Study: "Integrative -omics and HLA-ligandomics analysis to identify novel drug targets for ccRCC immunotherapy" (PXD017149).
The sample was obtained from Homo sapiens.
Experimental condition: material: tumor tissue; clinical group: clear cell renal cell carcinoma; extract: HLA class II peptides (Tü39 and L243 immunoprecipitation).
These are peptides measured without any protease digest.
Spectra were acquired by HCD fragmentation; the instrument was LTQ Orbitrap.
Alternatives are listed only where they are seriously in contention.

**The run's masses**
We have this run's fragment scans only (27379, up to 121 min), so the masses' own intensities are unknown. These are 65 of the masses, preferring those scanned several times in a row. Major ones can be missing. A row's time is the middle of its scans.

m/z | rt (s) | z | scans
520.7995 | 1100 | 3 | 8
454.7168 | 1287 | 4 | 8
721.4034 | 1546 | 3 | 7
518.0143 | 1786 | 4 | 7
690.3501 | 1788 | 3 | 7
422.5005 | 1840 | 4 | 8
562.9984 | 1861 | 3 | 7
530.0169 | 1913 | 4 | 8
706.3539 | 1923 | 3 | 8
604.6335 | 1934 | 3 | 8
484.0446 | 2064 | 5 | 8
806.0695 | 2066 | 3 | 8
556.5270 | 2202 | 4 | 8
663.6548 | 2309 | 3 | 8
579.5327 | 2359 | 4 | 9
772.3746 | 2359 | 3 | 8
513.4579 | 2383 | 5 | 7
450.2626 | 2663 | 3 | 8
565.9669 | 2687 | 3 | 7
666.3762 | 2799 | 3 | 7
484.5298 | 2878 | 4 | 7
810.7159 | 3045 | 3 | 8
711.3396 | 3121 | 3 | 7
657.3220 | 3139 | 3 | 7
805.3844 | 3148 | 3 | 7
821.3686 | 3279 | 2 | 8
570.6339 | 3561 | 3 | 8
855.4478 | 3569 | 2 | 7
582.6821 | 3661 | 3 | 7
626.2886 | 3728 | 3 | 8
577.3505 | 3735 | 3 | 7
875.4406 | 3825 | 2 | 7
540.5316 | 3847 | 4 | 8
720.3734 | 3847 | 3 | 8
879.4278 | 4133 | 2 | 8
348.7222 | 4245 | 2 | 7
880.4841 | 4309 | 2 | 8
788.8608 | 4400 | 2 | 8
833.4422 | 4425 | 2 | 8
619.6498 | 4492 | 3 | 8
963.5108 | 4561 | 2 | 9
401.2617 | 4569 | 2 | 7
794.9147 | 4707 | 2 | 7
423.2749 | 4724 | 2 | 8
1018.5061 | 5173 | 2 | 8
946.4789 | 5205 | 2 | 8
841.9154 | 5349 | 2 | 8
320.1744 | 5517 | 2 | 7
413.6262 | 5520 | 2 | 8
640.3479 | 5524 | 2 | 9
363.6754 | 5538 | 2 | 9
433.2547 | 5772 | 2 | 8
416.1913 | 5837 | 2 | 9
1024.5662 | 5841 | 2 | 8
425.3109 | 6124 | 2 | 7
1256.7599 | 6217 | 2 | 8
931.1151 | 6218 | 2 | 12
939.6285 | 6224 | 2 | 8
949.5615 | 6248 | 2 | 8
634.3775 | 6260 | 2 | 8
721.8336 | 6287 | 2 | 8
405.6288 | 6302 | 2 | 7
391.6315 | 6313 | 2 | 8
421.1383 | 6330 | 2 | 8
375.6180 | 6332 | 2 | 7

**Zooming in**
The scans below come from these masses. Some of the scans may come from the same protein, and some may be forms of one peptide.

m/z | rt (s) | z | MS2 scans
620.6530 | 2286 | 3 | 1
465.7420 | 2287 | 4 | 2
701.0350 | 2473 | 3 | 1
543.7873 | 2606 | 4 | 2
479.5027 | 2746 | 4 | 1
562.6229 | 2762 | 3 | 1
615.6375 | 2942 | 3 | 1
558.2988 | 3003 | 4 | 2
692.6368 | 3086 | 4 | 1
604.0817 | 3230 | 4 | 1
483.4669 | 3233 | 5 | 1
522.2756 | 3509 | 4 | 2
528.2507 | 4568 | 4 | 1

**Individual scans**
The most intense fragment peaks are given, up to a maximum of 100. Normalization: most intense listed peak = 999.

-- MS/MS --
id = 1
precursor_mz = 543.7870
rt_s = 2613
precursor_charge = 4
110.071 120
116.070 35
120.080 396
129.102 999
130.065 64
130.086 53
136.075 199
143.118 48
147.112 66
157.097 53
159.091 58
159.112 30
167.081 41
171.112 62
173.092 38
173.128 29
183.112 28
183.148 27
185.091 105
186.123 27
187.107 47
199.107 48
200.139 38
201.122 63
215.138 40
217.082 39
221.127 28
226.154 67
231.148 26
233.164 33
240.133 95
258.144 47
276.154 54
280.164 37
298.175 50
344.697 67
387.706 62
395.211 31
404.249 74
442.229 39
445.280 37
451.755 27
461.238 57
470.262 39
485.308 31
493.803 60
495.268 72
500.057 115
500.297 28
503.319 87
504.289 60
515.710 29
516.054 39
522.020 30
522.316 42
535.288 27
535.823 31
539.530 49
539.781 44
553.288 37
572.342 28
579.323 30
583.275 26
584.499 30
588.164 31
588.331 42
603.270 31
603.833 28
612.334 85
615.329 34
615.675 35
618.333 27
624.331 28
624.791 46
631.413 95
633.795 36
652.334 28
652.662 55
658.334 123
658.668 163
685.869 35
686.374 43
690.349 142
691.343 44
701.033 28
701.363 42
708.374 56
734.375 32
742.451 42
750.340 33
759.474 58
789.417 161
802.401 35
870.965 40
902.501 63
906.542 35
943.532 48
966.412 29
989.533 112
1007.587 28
Proposed peptide: AKMREWFSETFQKVKEK
Estimated confidence: firm
Protein: Apolipoprotein C-I (APOC1, P02654)
Annotated peaks: 120.080 immonium F, 129.102 y1-H2O, 130.086 y1-NH3, 147.112 y1, 159.091 immonium W, 183.112 b2-NH3, 200.139 b2, 258.144 y2-H2O, 276.154 y2, 404.249 y3, 485.308 y4-H2O, 503.319 y4, 539.530 prec-NH3++++, 539.781 prec-NH3++++ isotope, 583.275 b9++, 603.270 MREW internal, 612.334 y10++, 624.791 b10-H2O++, 631.413 y5, 633.795 b10++, 658.334 y15+++, 658.668 y15+++ isotope, 685.869 y11++, 686.374 y11++ isotope, 701.033 y16+++, 701.363 y16+++ isotope, 742.451 y6-NH3, 759.474 y6, 802.401 b6, 906.542 y7, 1007.587 y8

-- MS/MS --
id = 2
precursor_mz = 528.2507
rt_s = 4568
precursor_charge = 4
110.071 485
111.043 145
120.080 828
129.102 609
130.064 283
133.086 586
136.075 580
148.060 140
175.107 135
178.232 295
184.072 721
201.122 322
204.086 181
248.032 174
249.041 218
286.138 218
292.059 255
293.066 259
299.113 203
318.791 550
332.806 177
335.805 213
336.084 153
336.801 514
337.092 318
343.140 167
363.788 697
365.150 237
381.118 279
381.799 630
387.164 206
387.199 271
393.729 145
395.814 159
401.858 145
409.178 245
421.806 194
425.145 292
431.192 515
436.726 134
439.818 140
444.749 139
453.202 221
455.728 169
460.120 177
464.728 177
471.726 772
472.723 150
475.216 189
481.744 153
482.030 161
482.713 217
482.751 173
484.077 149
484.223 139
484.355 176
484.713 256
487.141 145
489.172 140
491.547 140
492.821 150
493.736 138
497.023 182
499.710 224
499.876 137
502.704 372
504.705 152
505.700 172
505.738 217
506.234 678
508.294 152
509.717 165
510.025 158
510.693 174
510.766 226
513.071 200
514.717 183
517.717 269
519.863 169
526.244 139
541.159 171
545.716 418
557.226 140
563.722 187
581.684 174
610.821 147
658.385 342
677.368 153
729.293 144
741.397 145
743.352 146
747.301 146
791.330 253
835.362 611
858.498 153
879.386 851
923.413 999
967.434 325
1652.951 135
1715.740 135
Proposed peptide: no reliable match

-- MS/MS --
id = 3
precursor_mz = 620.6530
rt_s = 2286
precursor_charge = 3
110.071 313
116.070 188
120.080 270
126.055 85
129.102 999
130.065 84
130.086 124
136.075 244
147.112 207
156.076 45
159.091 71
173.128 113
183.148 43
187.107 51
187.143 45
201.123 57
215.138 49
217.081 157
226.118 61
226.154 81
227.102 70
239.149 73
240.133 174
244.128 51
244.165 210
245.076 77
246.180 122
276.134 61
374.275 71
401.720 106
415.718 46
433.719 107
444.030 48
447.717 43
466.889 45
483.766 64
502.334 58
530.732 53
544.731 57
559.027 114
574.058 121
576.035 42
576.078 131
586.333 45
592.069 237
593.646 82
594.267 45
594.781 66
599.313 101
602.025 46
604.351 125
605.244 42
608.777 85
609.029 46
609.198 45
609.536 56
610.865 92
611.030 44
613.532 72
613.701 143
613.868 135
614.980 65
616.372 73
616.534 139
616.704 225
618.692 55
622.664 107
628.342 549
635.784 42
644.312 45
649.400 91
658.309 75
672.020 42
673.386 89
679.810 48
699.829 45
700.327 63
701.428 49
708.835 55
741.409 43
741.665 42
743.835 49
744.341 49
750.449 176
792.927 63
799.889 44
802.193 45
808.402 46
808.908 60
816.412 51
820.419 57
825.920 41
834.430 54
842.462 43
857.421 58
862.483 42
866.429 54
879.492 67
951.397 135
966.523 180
Proposed peptide: KM[+15.9949]REWFSETFQKVK
Estimated confidence: firm
Protein: Apolipoprotein C-I (APOC1, P02654)
Annotated peaks: 120.080 immonium F, 129.102 y1-H2O, 130.086 y1-NH3, 147.112 y1, 159.091 immonium W, 246.180 y2, 276.134 b2, 374.275 y3, 447.717 b6++, 483.766 y8++, 502.334 y4, 614.980 prec-NH3+++, 649.400 y5, 679.810 b10++, 743.835 b11++, 744.341 b11++ isotope, 750.449 y6, 834.430 y13-CH4SO++, 857.421 b13++, 866.429 y13++, 879.492 y7, 966.523 y8

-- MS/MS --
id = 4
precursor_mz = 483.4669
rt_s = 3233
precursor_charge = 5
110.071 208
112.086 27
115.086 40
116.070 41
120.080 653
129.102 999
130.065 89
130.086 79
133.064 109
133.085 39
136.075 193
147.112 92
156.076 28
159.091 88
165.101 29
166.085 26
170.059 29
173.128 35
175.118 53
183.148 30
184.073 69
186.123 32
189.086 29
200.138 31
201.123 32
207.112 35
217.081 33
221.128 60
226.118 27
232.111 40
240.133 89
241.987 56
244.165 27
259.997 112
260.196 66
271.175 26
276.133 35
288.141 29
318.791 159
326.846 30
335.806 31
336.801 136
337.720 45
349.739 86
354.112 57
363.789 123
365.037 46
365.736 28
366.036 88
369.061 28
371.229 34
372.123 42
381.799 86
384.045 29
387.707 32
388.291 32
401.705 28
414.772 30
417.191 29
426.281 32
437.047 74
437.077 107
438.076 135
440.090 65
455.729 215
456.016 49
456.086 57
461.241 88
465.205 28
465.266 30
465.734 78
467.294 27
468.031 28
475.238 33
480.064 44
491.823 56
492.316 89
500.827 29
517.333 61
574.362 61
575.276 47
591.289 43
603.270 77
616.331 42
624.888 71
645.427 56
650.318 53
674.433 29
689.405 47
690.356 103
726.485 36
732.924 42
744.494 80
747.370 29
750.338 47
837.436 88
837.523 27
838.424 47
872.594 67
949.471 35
Against scan 1, the neutral mass is about 241.18 Da heavier. The peaks in common include scan 1's b2 and y1. Shifted by that mass, divided by the ion's charge: that scan's y2 to 517.333 (y4 here), y3 to 645.427 (y5 here), y4 to 744.494 (y6 here), y5 to 872.594 (y7 here), y10++ to 732.924 (y12++ here).
Proposed peptide: AKMREWFSETFQKVKEKLK
Estimated confidence: firm
Protein: Apolipoprotein C-I (APOC1, P02654)
Annotated peaks: 112.086 immonium R-NH3, 120.080 immonium F, 129.102 y1-H2O, 130.086 y1-NH3, 147.112 y1, 159.091 immonium W, 200.138 b2, 260.196 y2, 371.229 EKL internal, 388.291 y3, 401.705 b6++, 417.191 MRE internal, 475.238 b7++, 480.064 prec-NH3^5, 491.823 y8-H2O++, 492.316 y8-NH3++, 500.827 y8++, 517.333 y4, 574.362 y9++, 603.270 MREW internal, 624.888 y10++, 645.427 y5, 689.405 y11++, 726.485 y6-H2O, 732.924 y12++, 744.494 y6, 872.594 y7, 949.471 b7

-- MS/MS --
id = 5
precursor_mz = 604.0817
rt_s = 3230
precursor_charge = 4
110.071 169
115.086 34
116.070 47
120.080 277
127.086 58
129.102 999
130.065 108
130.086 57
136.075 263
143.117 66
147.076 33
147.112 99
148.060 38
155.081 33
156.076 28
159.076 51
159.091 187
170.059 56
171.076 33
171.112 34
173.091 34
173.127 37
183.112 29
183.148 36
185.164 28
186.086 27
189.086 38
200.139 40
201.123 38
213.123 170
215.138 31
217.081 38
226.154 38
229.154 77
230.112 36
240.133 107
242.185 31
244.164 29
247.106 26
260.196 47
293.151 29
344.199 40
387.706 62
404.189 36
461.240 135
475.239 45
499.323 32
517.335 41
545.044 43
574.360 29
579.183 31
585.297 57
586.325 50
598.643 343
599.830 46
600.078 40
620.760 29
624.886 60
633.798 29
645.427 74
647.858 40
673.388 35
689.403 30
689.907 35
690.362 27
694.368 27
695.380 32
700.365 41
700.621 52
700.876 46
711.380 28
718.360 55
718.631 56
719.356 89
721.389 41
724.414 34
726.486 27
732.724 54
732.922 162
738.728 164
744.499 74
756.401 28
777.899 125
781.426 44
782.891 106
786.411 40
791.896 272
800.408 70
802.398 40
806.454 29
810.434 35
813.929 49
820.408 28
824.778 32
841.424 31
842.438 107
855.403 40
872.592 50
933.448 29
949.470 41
Same neutral mass as scan 4, in a different charge state and at about the same time. Shared peaks include scan 4's y4, y5, y6, y7, y9++, y10++, y11++ and y12++.
Proposed peptide: AKMREWFSETFQKVKEKLK
Estimated confidence: firm
Protein: Apolipoprotein C-I (APOC1, P02654)
Annotated peaks: 120.080 immonium F, 129.102 y1-H2O, 130.086 y1-NH3, 147.112 y1, 159.091 immonium W, 183.112 b2-NH3, 200.139 b2, 242.185 y2-H2O, 260.196 y2, 475.239 b7++, 499.323 y4-H2O, 517.335 y4, 574.360 y9++, 586.325 y18++++, 599.830 prec-NH3++++, 600.078 prec-NH3++++ isotope, 624.886 y10++, 633.798 b10++, 645.427 y5, 689.403 y11++, 689.907 y11++ isotope, 724.414 y12-NH3++, 726.486 y6-H2O, 732.922 y12++, 738.728 y17+++, 744.499 y6, 756.401 b18+++, 781.426 y18+++, 802.398 b6, 806.454 y13++, 872.592 y7, 949.470 b7

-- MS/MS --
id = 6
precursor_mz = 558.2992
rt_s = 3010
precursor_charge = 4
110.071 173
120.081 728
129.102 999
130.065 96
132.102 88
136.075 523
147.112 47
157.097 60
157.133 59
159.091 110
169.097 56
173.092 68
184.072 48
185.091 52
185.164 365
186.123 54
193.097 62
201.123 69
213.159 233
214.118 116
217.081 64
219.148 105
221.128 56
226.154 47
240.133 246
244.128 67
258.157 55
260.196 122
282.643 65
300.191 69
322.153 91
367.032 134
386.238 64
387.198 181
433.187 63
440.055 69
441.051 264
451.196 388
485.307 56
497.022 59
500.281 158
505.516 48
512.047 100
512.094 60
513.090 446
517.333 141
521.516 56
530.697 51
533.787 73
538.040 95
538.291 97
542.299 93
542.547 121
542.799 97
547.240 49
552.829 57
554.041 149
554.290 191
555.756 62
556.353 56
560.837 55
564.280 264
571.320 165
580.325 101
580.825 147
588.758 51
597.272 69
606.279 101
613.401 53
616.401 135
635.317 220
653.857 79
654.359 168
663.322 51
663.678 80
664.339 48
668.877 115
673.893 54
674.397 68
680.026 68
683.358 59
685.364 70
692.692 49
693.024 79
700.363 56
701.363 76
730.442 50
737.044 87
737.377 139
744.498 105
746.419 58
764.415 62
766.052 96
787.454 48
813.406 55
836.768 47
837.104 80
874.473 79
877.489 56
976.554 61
Compared with scan 3, this peptide measures about 370.23 Da heavier. Moved by the same mass, divided by the ion's charge: that scan's y1 to 517.333 (y4 here), y2 to 616.401 (y5 here), y3 to 744.498 (y6 here), y8++ to 668.877 (y11++ here).
Proposed peptide: KM[+15.9949]REWFSETFQKVKEKL
Estimated confidence: good
Protein: Apolipoprotein C-I (APOC1, P02654)
Annotated peaks: 120.081 immonium F, 132.102 y1, 159.091 immonium W, 260.196 y2, 300.191 y5-NH3++, 517.333 y4, 542.299 prec-CH4SO++++, 542.547 prec-CH4SO++++ isotope, 542.799 prec-CH4SO++++ 2nd isotope, 547.240 b8-NH3++, 554.041 prec-NH3++++, 554.290 prec-NH3++++ isotope, 555.756 b8++, 560.837 y9++, 597.272 b9-H2O++, 606.279 b9++, 616.401 y5, 668.877 y11++, 683.358 b5-CH4SO, 700.363 b16+++, 701.363 y16+++, 744.498 y6

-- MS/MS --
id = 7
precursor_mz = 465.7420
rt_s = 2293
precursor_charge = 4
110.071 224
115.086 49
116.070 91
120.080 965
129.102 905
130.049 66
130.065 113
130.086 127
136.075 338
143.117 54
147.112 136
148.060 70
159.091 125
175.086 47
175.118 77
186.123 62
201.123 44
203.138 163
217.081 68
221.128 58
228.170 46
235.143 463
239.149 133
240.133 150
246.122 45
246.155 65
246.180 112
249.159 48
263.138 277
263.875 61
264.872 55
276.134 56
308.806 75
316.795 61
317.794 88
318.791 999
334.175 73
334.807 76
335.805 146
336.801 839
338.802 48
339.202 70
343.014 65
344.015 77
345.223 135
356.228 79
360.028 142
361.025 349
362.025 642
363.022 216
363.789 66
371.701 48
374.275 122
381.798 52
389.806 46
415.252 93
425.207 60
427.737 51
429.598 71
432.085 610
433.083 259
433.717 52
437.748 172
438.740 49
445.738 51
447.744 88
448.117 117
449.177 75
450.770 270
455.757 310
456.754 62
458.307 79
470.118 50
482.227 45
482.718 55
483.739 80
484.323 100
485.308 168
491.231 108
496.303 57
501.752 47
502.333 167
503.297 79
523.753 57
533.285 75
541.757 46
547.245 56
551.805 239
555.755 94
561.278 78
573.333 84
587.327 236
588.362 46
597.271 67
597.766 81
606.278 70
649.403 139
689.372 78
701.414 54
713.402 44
Same neutral mass as scan 3, at another charge and at about the same time. Recurring here: scan 3's b2, y1, y2, y3, y4 and y5.
Proposed peptide: KM[+15.9949]REWFSETFQKVK
Estimated confidence: firm
Protein: Apolipoprotein C-I (APOC1, P02654)
Annotated peaks: 120.080 immonium F, 129.102 y1-H2O, 130.086 y1-NH3, 147.112 y1, 159.091 immonium W, 228.170 y2-H2O, 246.180 y2, 276.134 b2, 374.275 y3, 433.717 y13++++, 482.227 b7-H2O++, 482.718 b7-NH3++, 484.323 y4-H2O, 485.308 y4-NH3, 491.231 b7++, 502.333 y4, 533.285 a4, 547.245 b8-NH3++, 555.755 b8++, 561.278 b4, 597.271 b9-H2O++, 597.766 b9-NH3++, 606.278 b9++, 649.403 y5

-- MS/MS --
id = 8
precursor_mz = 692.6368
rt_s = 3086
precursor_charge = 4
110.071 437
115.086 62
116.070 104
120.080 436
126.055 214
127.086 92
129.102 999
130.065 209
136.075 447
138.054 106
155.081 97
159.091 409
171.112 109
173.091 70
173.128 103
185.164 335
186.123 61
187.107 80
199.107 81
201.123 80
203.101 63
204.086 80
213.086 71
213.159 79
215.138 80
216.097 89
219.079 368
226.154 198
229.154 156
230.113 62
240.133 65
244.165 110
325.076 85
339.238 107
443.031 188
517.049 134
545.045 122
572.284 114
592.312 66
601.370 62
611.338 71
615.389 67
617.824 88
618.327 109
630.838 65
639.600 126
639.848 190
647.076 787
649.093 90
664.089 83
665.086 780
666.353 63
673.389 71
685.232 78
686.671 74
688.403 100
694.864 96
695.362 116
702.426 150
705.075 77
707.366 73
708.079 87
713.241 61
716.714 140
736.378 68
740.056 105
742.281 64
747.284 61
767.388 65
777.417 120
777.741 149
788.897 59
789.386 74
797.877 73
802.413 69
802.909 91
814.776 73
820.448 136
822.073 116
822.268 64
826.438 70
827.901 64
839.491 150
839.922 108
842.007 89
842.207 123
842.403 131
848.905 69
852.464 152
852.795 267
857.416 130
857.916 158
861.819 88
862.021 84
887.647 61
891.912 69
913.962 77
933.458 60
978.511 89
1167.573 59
Proposed peptide: no peptide assigned

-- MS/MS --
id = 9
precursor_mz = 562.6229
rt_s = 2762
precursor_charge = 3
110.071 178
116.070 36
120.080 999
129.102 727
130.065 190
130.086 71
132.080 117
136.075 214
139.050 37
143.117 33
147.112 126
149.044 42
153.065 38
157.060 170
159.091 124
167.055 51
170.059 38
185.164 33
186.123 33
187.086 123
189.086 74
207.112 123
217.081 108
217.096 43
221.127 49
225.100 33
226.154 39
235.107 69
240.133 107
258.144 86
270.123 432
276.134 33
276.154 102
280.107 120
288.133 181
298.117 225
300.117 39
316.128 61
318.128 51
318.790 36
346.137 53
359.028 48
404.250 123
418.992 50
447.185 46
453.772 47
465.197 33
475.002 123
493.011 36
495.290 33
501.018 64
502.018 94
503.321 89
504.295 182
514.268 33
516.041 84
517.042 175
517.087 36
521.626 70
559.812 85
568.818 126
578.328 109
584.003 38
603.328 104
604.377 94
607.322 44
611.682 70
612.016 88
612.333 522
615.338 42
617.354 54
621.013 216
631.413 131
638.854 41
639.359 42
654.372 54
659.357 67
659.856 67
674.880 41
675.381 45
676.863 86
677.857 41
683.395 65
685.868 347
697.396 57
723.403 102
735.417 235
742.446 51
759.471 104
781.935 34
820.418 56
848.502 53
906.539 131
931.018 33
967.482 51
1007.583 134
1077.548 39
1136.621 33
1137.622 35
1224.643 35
Against scan 1, the neutral mass is about 486.27 Da lighter. The peaks in common include scan 1's y3, y4, y5, y6, y7, y8, y10++ and y11++. Shifted by that mass: scan 1's b6 to 316.128 (b2 here).
Proposed peptide: EWFSETFQKVKEK
Estimated confidence: firm
Protein: Apolipoprotein C-I (APOC1, P02654)
Annotated peaks: 120.080 immonium F, 129.102 y1-H2O, 130.086 y1-NH3, 147.112 y1, 159.091 immonium W, 189.086 SE-CO internal, 207.112 FS-CO internal, 217.081 SE internal, 217.096 FS-H2O internal, 235.107 FS internal, 258.144 y2-H2O, 276.134 FQ internal, 276.154 y2, 288.133 a2, 298.117 b2-H2O, 300.117 SET-H2O internal, 316.128 b2, 318.128 SET internal, 404.250 y3, 453.772 y7++, 465.197 FSET internal, 495.290 y8-H2O++, 503.321 y4, 504.295 y8++, 559.812 y9-H2O++, 568.818 y9++, 603.328 y10-H2O++, 612.333 y10++, 631.413 y5, 676.863 y11-H2O++, 685.868 y11++, 742.446 y6-NH3, 759.471 y6, 906.539 y7, 1007.583 y8, 1136.621 y9, 1137.622 y9 isotope

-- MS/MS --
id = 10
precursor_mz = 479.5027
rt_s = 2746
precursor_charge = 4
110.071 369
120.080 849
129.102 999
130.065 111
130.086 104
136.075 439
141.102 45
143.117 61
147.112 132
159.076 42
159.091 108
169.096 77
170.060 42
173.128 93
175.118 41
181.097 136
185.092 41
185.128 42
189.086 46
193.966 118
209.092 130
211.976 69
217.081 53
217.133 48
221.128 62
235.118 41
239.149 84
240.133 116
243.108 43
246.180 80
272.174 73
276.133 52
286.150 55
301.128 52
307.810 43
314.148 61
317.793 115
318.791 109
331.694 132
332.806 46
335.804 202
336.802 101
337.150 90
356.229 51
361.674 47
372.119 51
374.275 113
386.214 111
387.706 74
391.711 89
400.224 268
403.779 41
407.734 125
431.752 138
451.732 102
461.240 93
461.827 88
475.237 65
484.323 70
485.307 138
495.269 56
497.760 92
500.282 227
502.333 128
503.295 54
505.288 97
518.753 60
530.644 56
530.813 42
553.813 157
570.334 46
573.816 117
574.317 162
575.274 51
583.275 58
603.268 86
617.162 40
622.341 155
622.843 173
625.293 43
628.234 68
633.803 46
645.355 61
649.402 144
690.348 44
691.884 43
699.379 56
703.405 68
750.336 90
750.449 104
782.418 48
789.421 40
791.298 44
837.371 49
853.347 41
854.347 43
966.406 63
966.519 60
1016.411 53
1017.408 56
Relative to scan 1, the neutral mass is about 257.14 Da lighter. The peaks in common include scan 1's b9++, b10++ and y1. Shifted by that mass: that scan's y4 to 246.180 (y2 here), y5 to 374.275 (y3 here), y6 to 502.333 (y4 here), y7 to 649.402 (y5 here), y8 to 750.449 (y6 here).
Proposed peptide: AKMREWFSETFQKVK
Estimated confidence: firm
Protein: Apolipoprotein C-I (APOC1, P02654)
Annotated peaks: 120.080 immonium F, 129.102 y1-H2O, 130.086 y1-NH3, 147.112 y1, 159.091 immonium W, 246.180 y2, 356.229 QKV internal, 374.275 y3, 475.237 b7++, 484.323 y4-H2O, 485.307 y4-NH3, 502.333 y4, 503.295 FQKV internal, 518.753 b8++, 583.275 b9++, 603.268 MREW internal, 633.803 b10++, 649.402 y5, 750.449 y6, 966.519 y8

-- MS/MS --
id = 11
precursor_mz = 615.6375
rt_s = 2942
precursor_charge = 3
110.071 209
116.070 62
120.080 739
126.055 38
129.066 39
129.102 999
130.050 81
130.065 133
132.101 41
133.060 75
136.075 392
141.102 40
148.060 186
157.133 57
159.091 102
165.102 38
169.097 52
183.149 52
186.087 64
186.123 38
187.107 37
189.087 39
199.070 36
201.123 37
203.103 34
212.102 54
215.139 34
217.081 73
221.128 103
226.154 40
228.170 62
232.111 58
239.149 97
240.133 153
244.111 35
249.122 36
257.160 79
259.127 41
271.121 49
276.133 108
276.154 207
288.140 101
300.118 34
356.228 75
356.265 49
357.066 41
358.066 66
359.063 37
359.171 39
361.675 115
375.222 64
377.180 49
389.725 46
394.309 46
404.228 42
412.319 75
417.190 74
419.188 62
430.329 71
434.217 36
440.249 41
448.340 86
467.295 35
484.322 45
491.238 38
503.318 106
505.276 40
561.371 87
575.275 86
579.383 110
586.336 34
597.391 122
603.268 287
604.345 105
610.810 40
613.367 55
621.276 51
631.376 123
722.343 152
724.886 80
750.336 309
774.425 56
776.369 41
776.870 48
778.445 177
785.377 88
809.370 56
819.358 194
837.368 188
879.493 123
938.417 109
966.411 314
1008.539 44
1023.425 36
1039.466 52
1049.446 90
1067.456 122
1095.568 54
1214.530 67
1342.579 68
Proposed peptide: MREWFSETFQKVKE
Estimated confidence: firm
Protein: Apolipoprotein C-I (APOC1, P02654)
Annotated peaks: 120.080 immonium F, 130.050 y1-H2O, 148.060 y1, 159.091 immonium W, 189.087 SE-CO internal, 199.070 SE-H2O internal, 217.081 SE internal, 221.128 TF-CO internal, 228.170 KV internal, 249.122 TF internal, 257.160 QK internal, 259.127 y2-NH3, 271.121 b2-NH3, 276.133 FQ internal, 276.154 y2, 356.228 QKV internal, 356.265 KVK internal, 359.171 TFQ-H2O internal, 375.222 y3, 377.180 TFQ internal, 389.725 y6++, 404.228 FQK internal, 417.190 b3, 419.188 b6++, 440.249 y7++, 484.322 QKVK internal, 503.318 y4, 505.276 TFQK internal, 575.275 a4, 603.268 b4, 613.367 y5-H2O, 631.376 y5, 722.343 a5, 750.336 b5, 776.369 b12-H2O++, 776.870 b12-NH3++, 778.445 y6, 785.377 b12++, 809.370 a6, 819.358 b6-H2O, 837.368 b6, 879.493 y7, 938.417 a7, 966.411 b7, 1008.539 y8, 1039.466 a8, 1049.446 b8-H2O, 1067.456 b8, 1095.568 y9, 1214.530 b9, 1342.579 b10

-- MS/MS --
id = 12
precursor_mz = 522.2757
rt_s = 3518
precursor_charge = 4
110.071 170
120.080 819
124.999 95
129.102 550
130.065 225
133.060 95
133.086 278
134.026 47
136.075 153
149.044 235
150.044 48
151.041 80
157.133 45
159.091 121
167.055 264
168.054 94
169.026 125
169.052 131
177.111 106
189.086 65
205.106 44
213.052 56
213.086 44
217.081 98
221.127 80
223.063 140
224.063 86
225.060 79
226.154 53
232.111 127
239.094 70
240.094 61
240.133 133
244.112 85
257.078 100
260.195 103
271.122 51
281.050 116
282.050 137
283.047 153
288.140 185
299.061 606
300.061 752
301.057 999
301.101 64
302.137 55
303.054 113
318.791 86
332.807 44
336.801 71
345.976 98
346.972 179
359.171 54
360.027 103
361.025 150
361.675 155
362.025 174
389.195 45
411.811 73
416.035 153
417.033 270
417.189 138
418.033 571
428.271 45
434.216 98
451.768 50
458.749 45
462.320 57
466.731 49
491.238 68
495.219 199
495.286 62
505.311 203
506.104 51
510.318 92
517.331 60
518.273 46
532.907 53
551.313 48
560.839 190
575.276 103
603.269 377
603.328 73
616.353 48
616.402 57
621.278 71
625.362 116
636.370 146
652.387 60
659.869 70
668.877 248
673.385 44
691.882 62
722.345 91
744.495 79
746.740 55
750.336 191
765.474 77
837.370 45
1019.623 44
Against scan 11, this peptide measures about 241.18 Da heavier. The peaks in common include scan 11's b3, b4, b5 and b6. Moved by the same mass, divided by the ion's charge: scan 11's y2 to 517.331 (y4 here), y3 to 616.402 (y5 here), y4 to 744.495 (y6 here), y6 to 1019.623 (y8 here), y6++ to 510.318 (y8++ here).
Proposed peptide: MREWFSETFQKVKEKL
Estimated confidence: firm
Protein: Apolipoprotein C-I (APOC1, P02654)
Annotated peaks: 120.080 immonium F, 159.091 immonium W, 260.195 y2, 271.122 b2-NH3, 302.137 b4++, 389.195 a3, 417.189 b3, 428.271 y7-NH3++, 510.318 y8++, 517.331 y4, 560.839 y9++, 575.276 a4, 603.269 b4, 616.353 y10-H2O++, 616.402 y5, 625.362 y10++, 659.869 y11-H2O++, 668.877 y11++, 722.345 a5, 744.495 y6, 750.336 b5, 837.370 b6, 1019.623 y8

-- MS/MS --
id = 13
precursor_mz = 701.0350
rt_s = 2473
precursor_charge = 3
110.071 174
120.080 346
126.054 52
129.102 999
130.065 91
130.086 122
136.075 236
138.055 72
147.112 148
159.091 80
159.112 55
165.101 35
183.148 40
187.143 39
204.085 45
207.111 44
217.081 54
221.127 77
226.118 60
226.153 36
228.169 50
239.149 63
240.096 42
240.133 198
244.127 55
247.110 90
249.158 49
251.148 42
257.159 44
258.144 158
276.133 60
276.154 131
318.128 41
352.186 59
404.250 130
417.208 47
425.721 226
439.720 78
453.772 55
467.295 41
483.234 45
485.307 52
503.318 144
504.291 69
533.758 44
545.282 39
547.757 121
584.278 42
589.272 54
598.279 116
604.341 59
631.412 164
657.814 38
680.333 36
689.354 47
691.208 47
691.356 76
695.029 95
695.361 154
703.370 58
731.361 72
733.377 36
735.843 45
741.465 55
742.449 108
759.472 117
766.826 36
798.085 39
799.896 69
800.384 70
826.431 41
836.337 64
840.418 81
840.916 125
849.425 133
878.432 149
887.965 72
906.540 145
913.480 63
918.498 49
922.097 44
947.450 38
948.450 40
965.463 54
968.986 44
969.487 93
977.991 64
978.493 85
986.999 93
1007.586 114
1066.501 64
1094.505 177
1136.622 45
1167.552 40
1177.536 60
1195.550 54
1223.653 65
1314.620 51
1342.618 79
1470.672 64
Against scan 1, the neutral mass is about 71.04 Da lighter. Recurring here: that scan's y1, y2, y3, y4, y5, y6, y7 and y8. Moved by the same mass, divided by the ion's charge: scan 1's b6 to 731.361 (b5 here), b9++ to 547.757 (b8++ here), b10++ to 598.279 (b9++ here).
Proposed peptide: KMREWFSETFQKVKEK
Estimated confidence: firm
Protein: Apolipoprotein C-I (APOC1, P02654)
Annotated peaks: 120.080 immonium F, 129.102 y1-H2O, 130.086 y1-NH3, 147.112 y1, 159.091 immonium W, 217.081 SE internal, 228.169 KV internal, 257.159 QK internal, 258.144 y2-H2O, 276.133 FQ internal, 276.154 y2, 318.128 SET internal, 404.250 y3, 439.720 b6++, 453.772 y7++, 483.234 b7++, 485.307 y4-H2O, 503.318 y4, 504.291 y8++, 545.282 b4, 547.757 b8++, 589.272 b9-H2O++, 598.279 b9++, 631.412 y5, 695.029 prec-H2O+++, 695.361 prec-NH3+++, 703.370 a5, 731.361 b5, 735.843 b11++, 741.465 y6-H2O, 742.449 y6-NH3, 759.472 y6, 799.896 b12++, 840.418 b13-H2O++, 840.916 b13-NH3++, 849.425 b13++, 878.432 b6, 906.540 y7, 913.480 b14++, 947.450 b7-H2O, 948.450 b7-H2O isotope, 965.463 b7, 968.986 b15-H2O++, 969.487 b15-NH3++, 977.991 b15++, 978.493 y15-NH3++, 986.999 y15++, 1007.586 y8, 1094.505 b8, 1136.622 y9, 1167.552 a9, 1177.536 b9-H2O, 1195.550 b9, 1223.653 y10, 1314.620 a10, 1342.618 b10, 1470.672 b11

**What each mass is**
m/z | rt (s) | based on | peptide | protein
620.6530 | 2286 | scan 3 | KM[+15.9949]REWFSETFQKVK | APOC1
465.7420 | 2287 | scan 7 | KM[+15.9949]REWFSETFQKVK | APOC1
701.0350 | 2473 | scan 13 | KMREWFSETFQKVKEK | APOC1
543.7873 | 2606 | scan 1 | AKMREWFSETFQKVKEK | APOC1
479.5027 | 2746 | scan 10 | AKMREWFSETFQKVK | APOC1
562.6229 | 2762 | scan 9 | EWFSETFQKVKEK | APOC1
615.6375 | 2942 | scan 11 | MREWFSETFQKVKE | APOC1
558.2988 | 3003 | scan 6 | KM[+15.9949]REWFSETFQKVKEKL | APOC1
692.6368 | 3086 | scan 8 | unlabelled | -
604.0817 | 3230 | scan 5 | AKMREWFSETFQKVKEKLK | APOC1
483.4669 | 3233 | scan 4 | AKMREWFSETFQKVKEKLK | APOC1
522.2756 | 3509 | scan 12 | MREWFSETFQKVKEKL | APOC1
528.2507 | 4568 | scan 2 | unlabelled | -

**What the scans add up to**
- Scans 1, 3, 4, 5, 6, 7, 9, 10, 11, 12 and 13: 9 peptides of Apolipoprotein C-I (APOC1, P02654). These scans cover residues 62-80 of its 83 residues.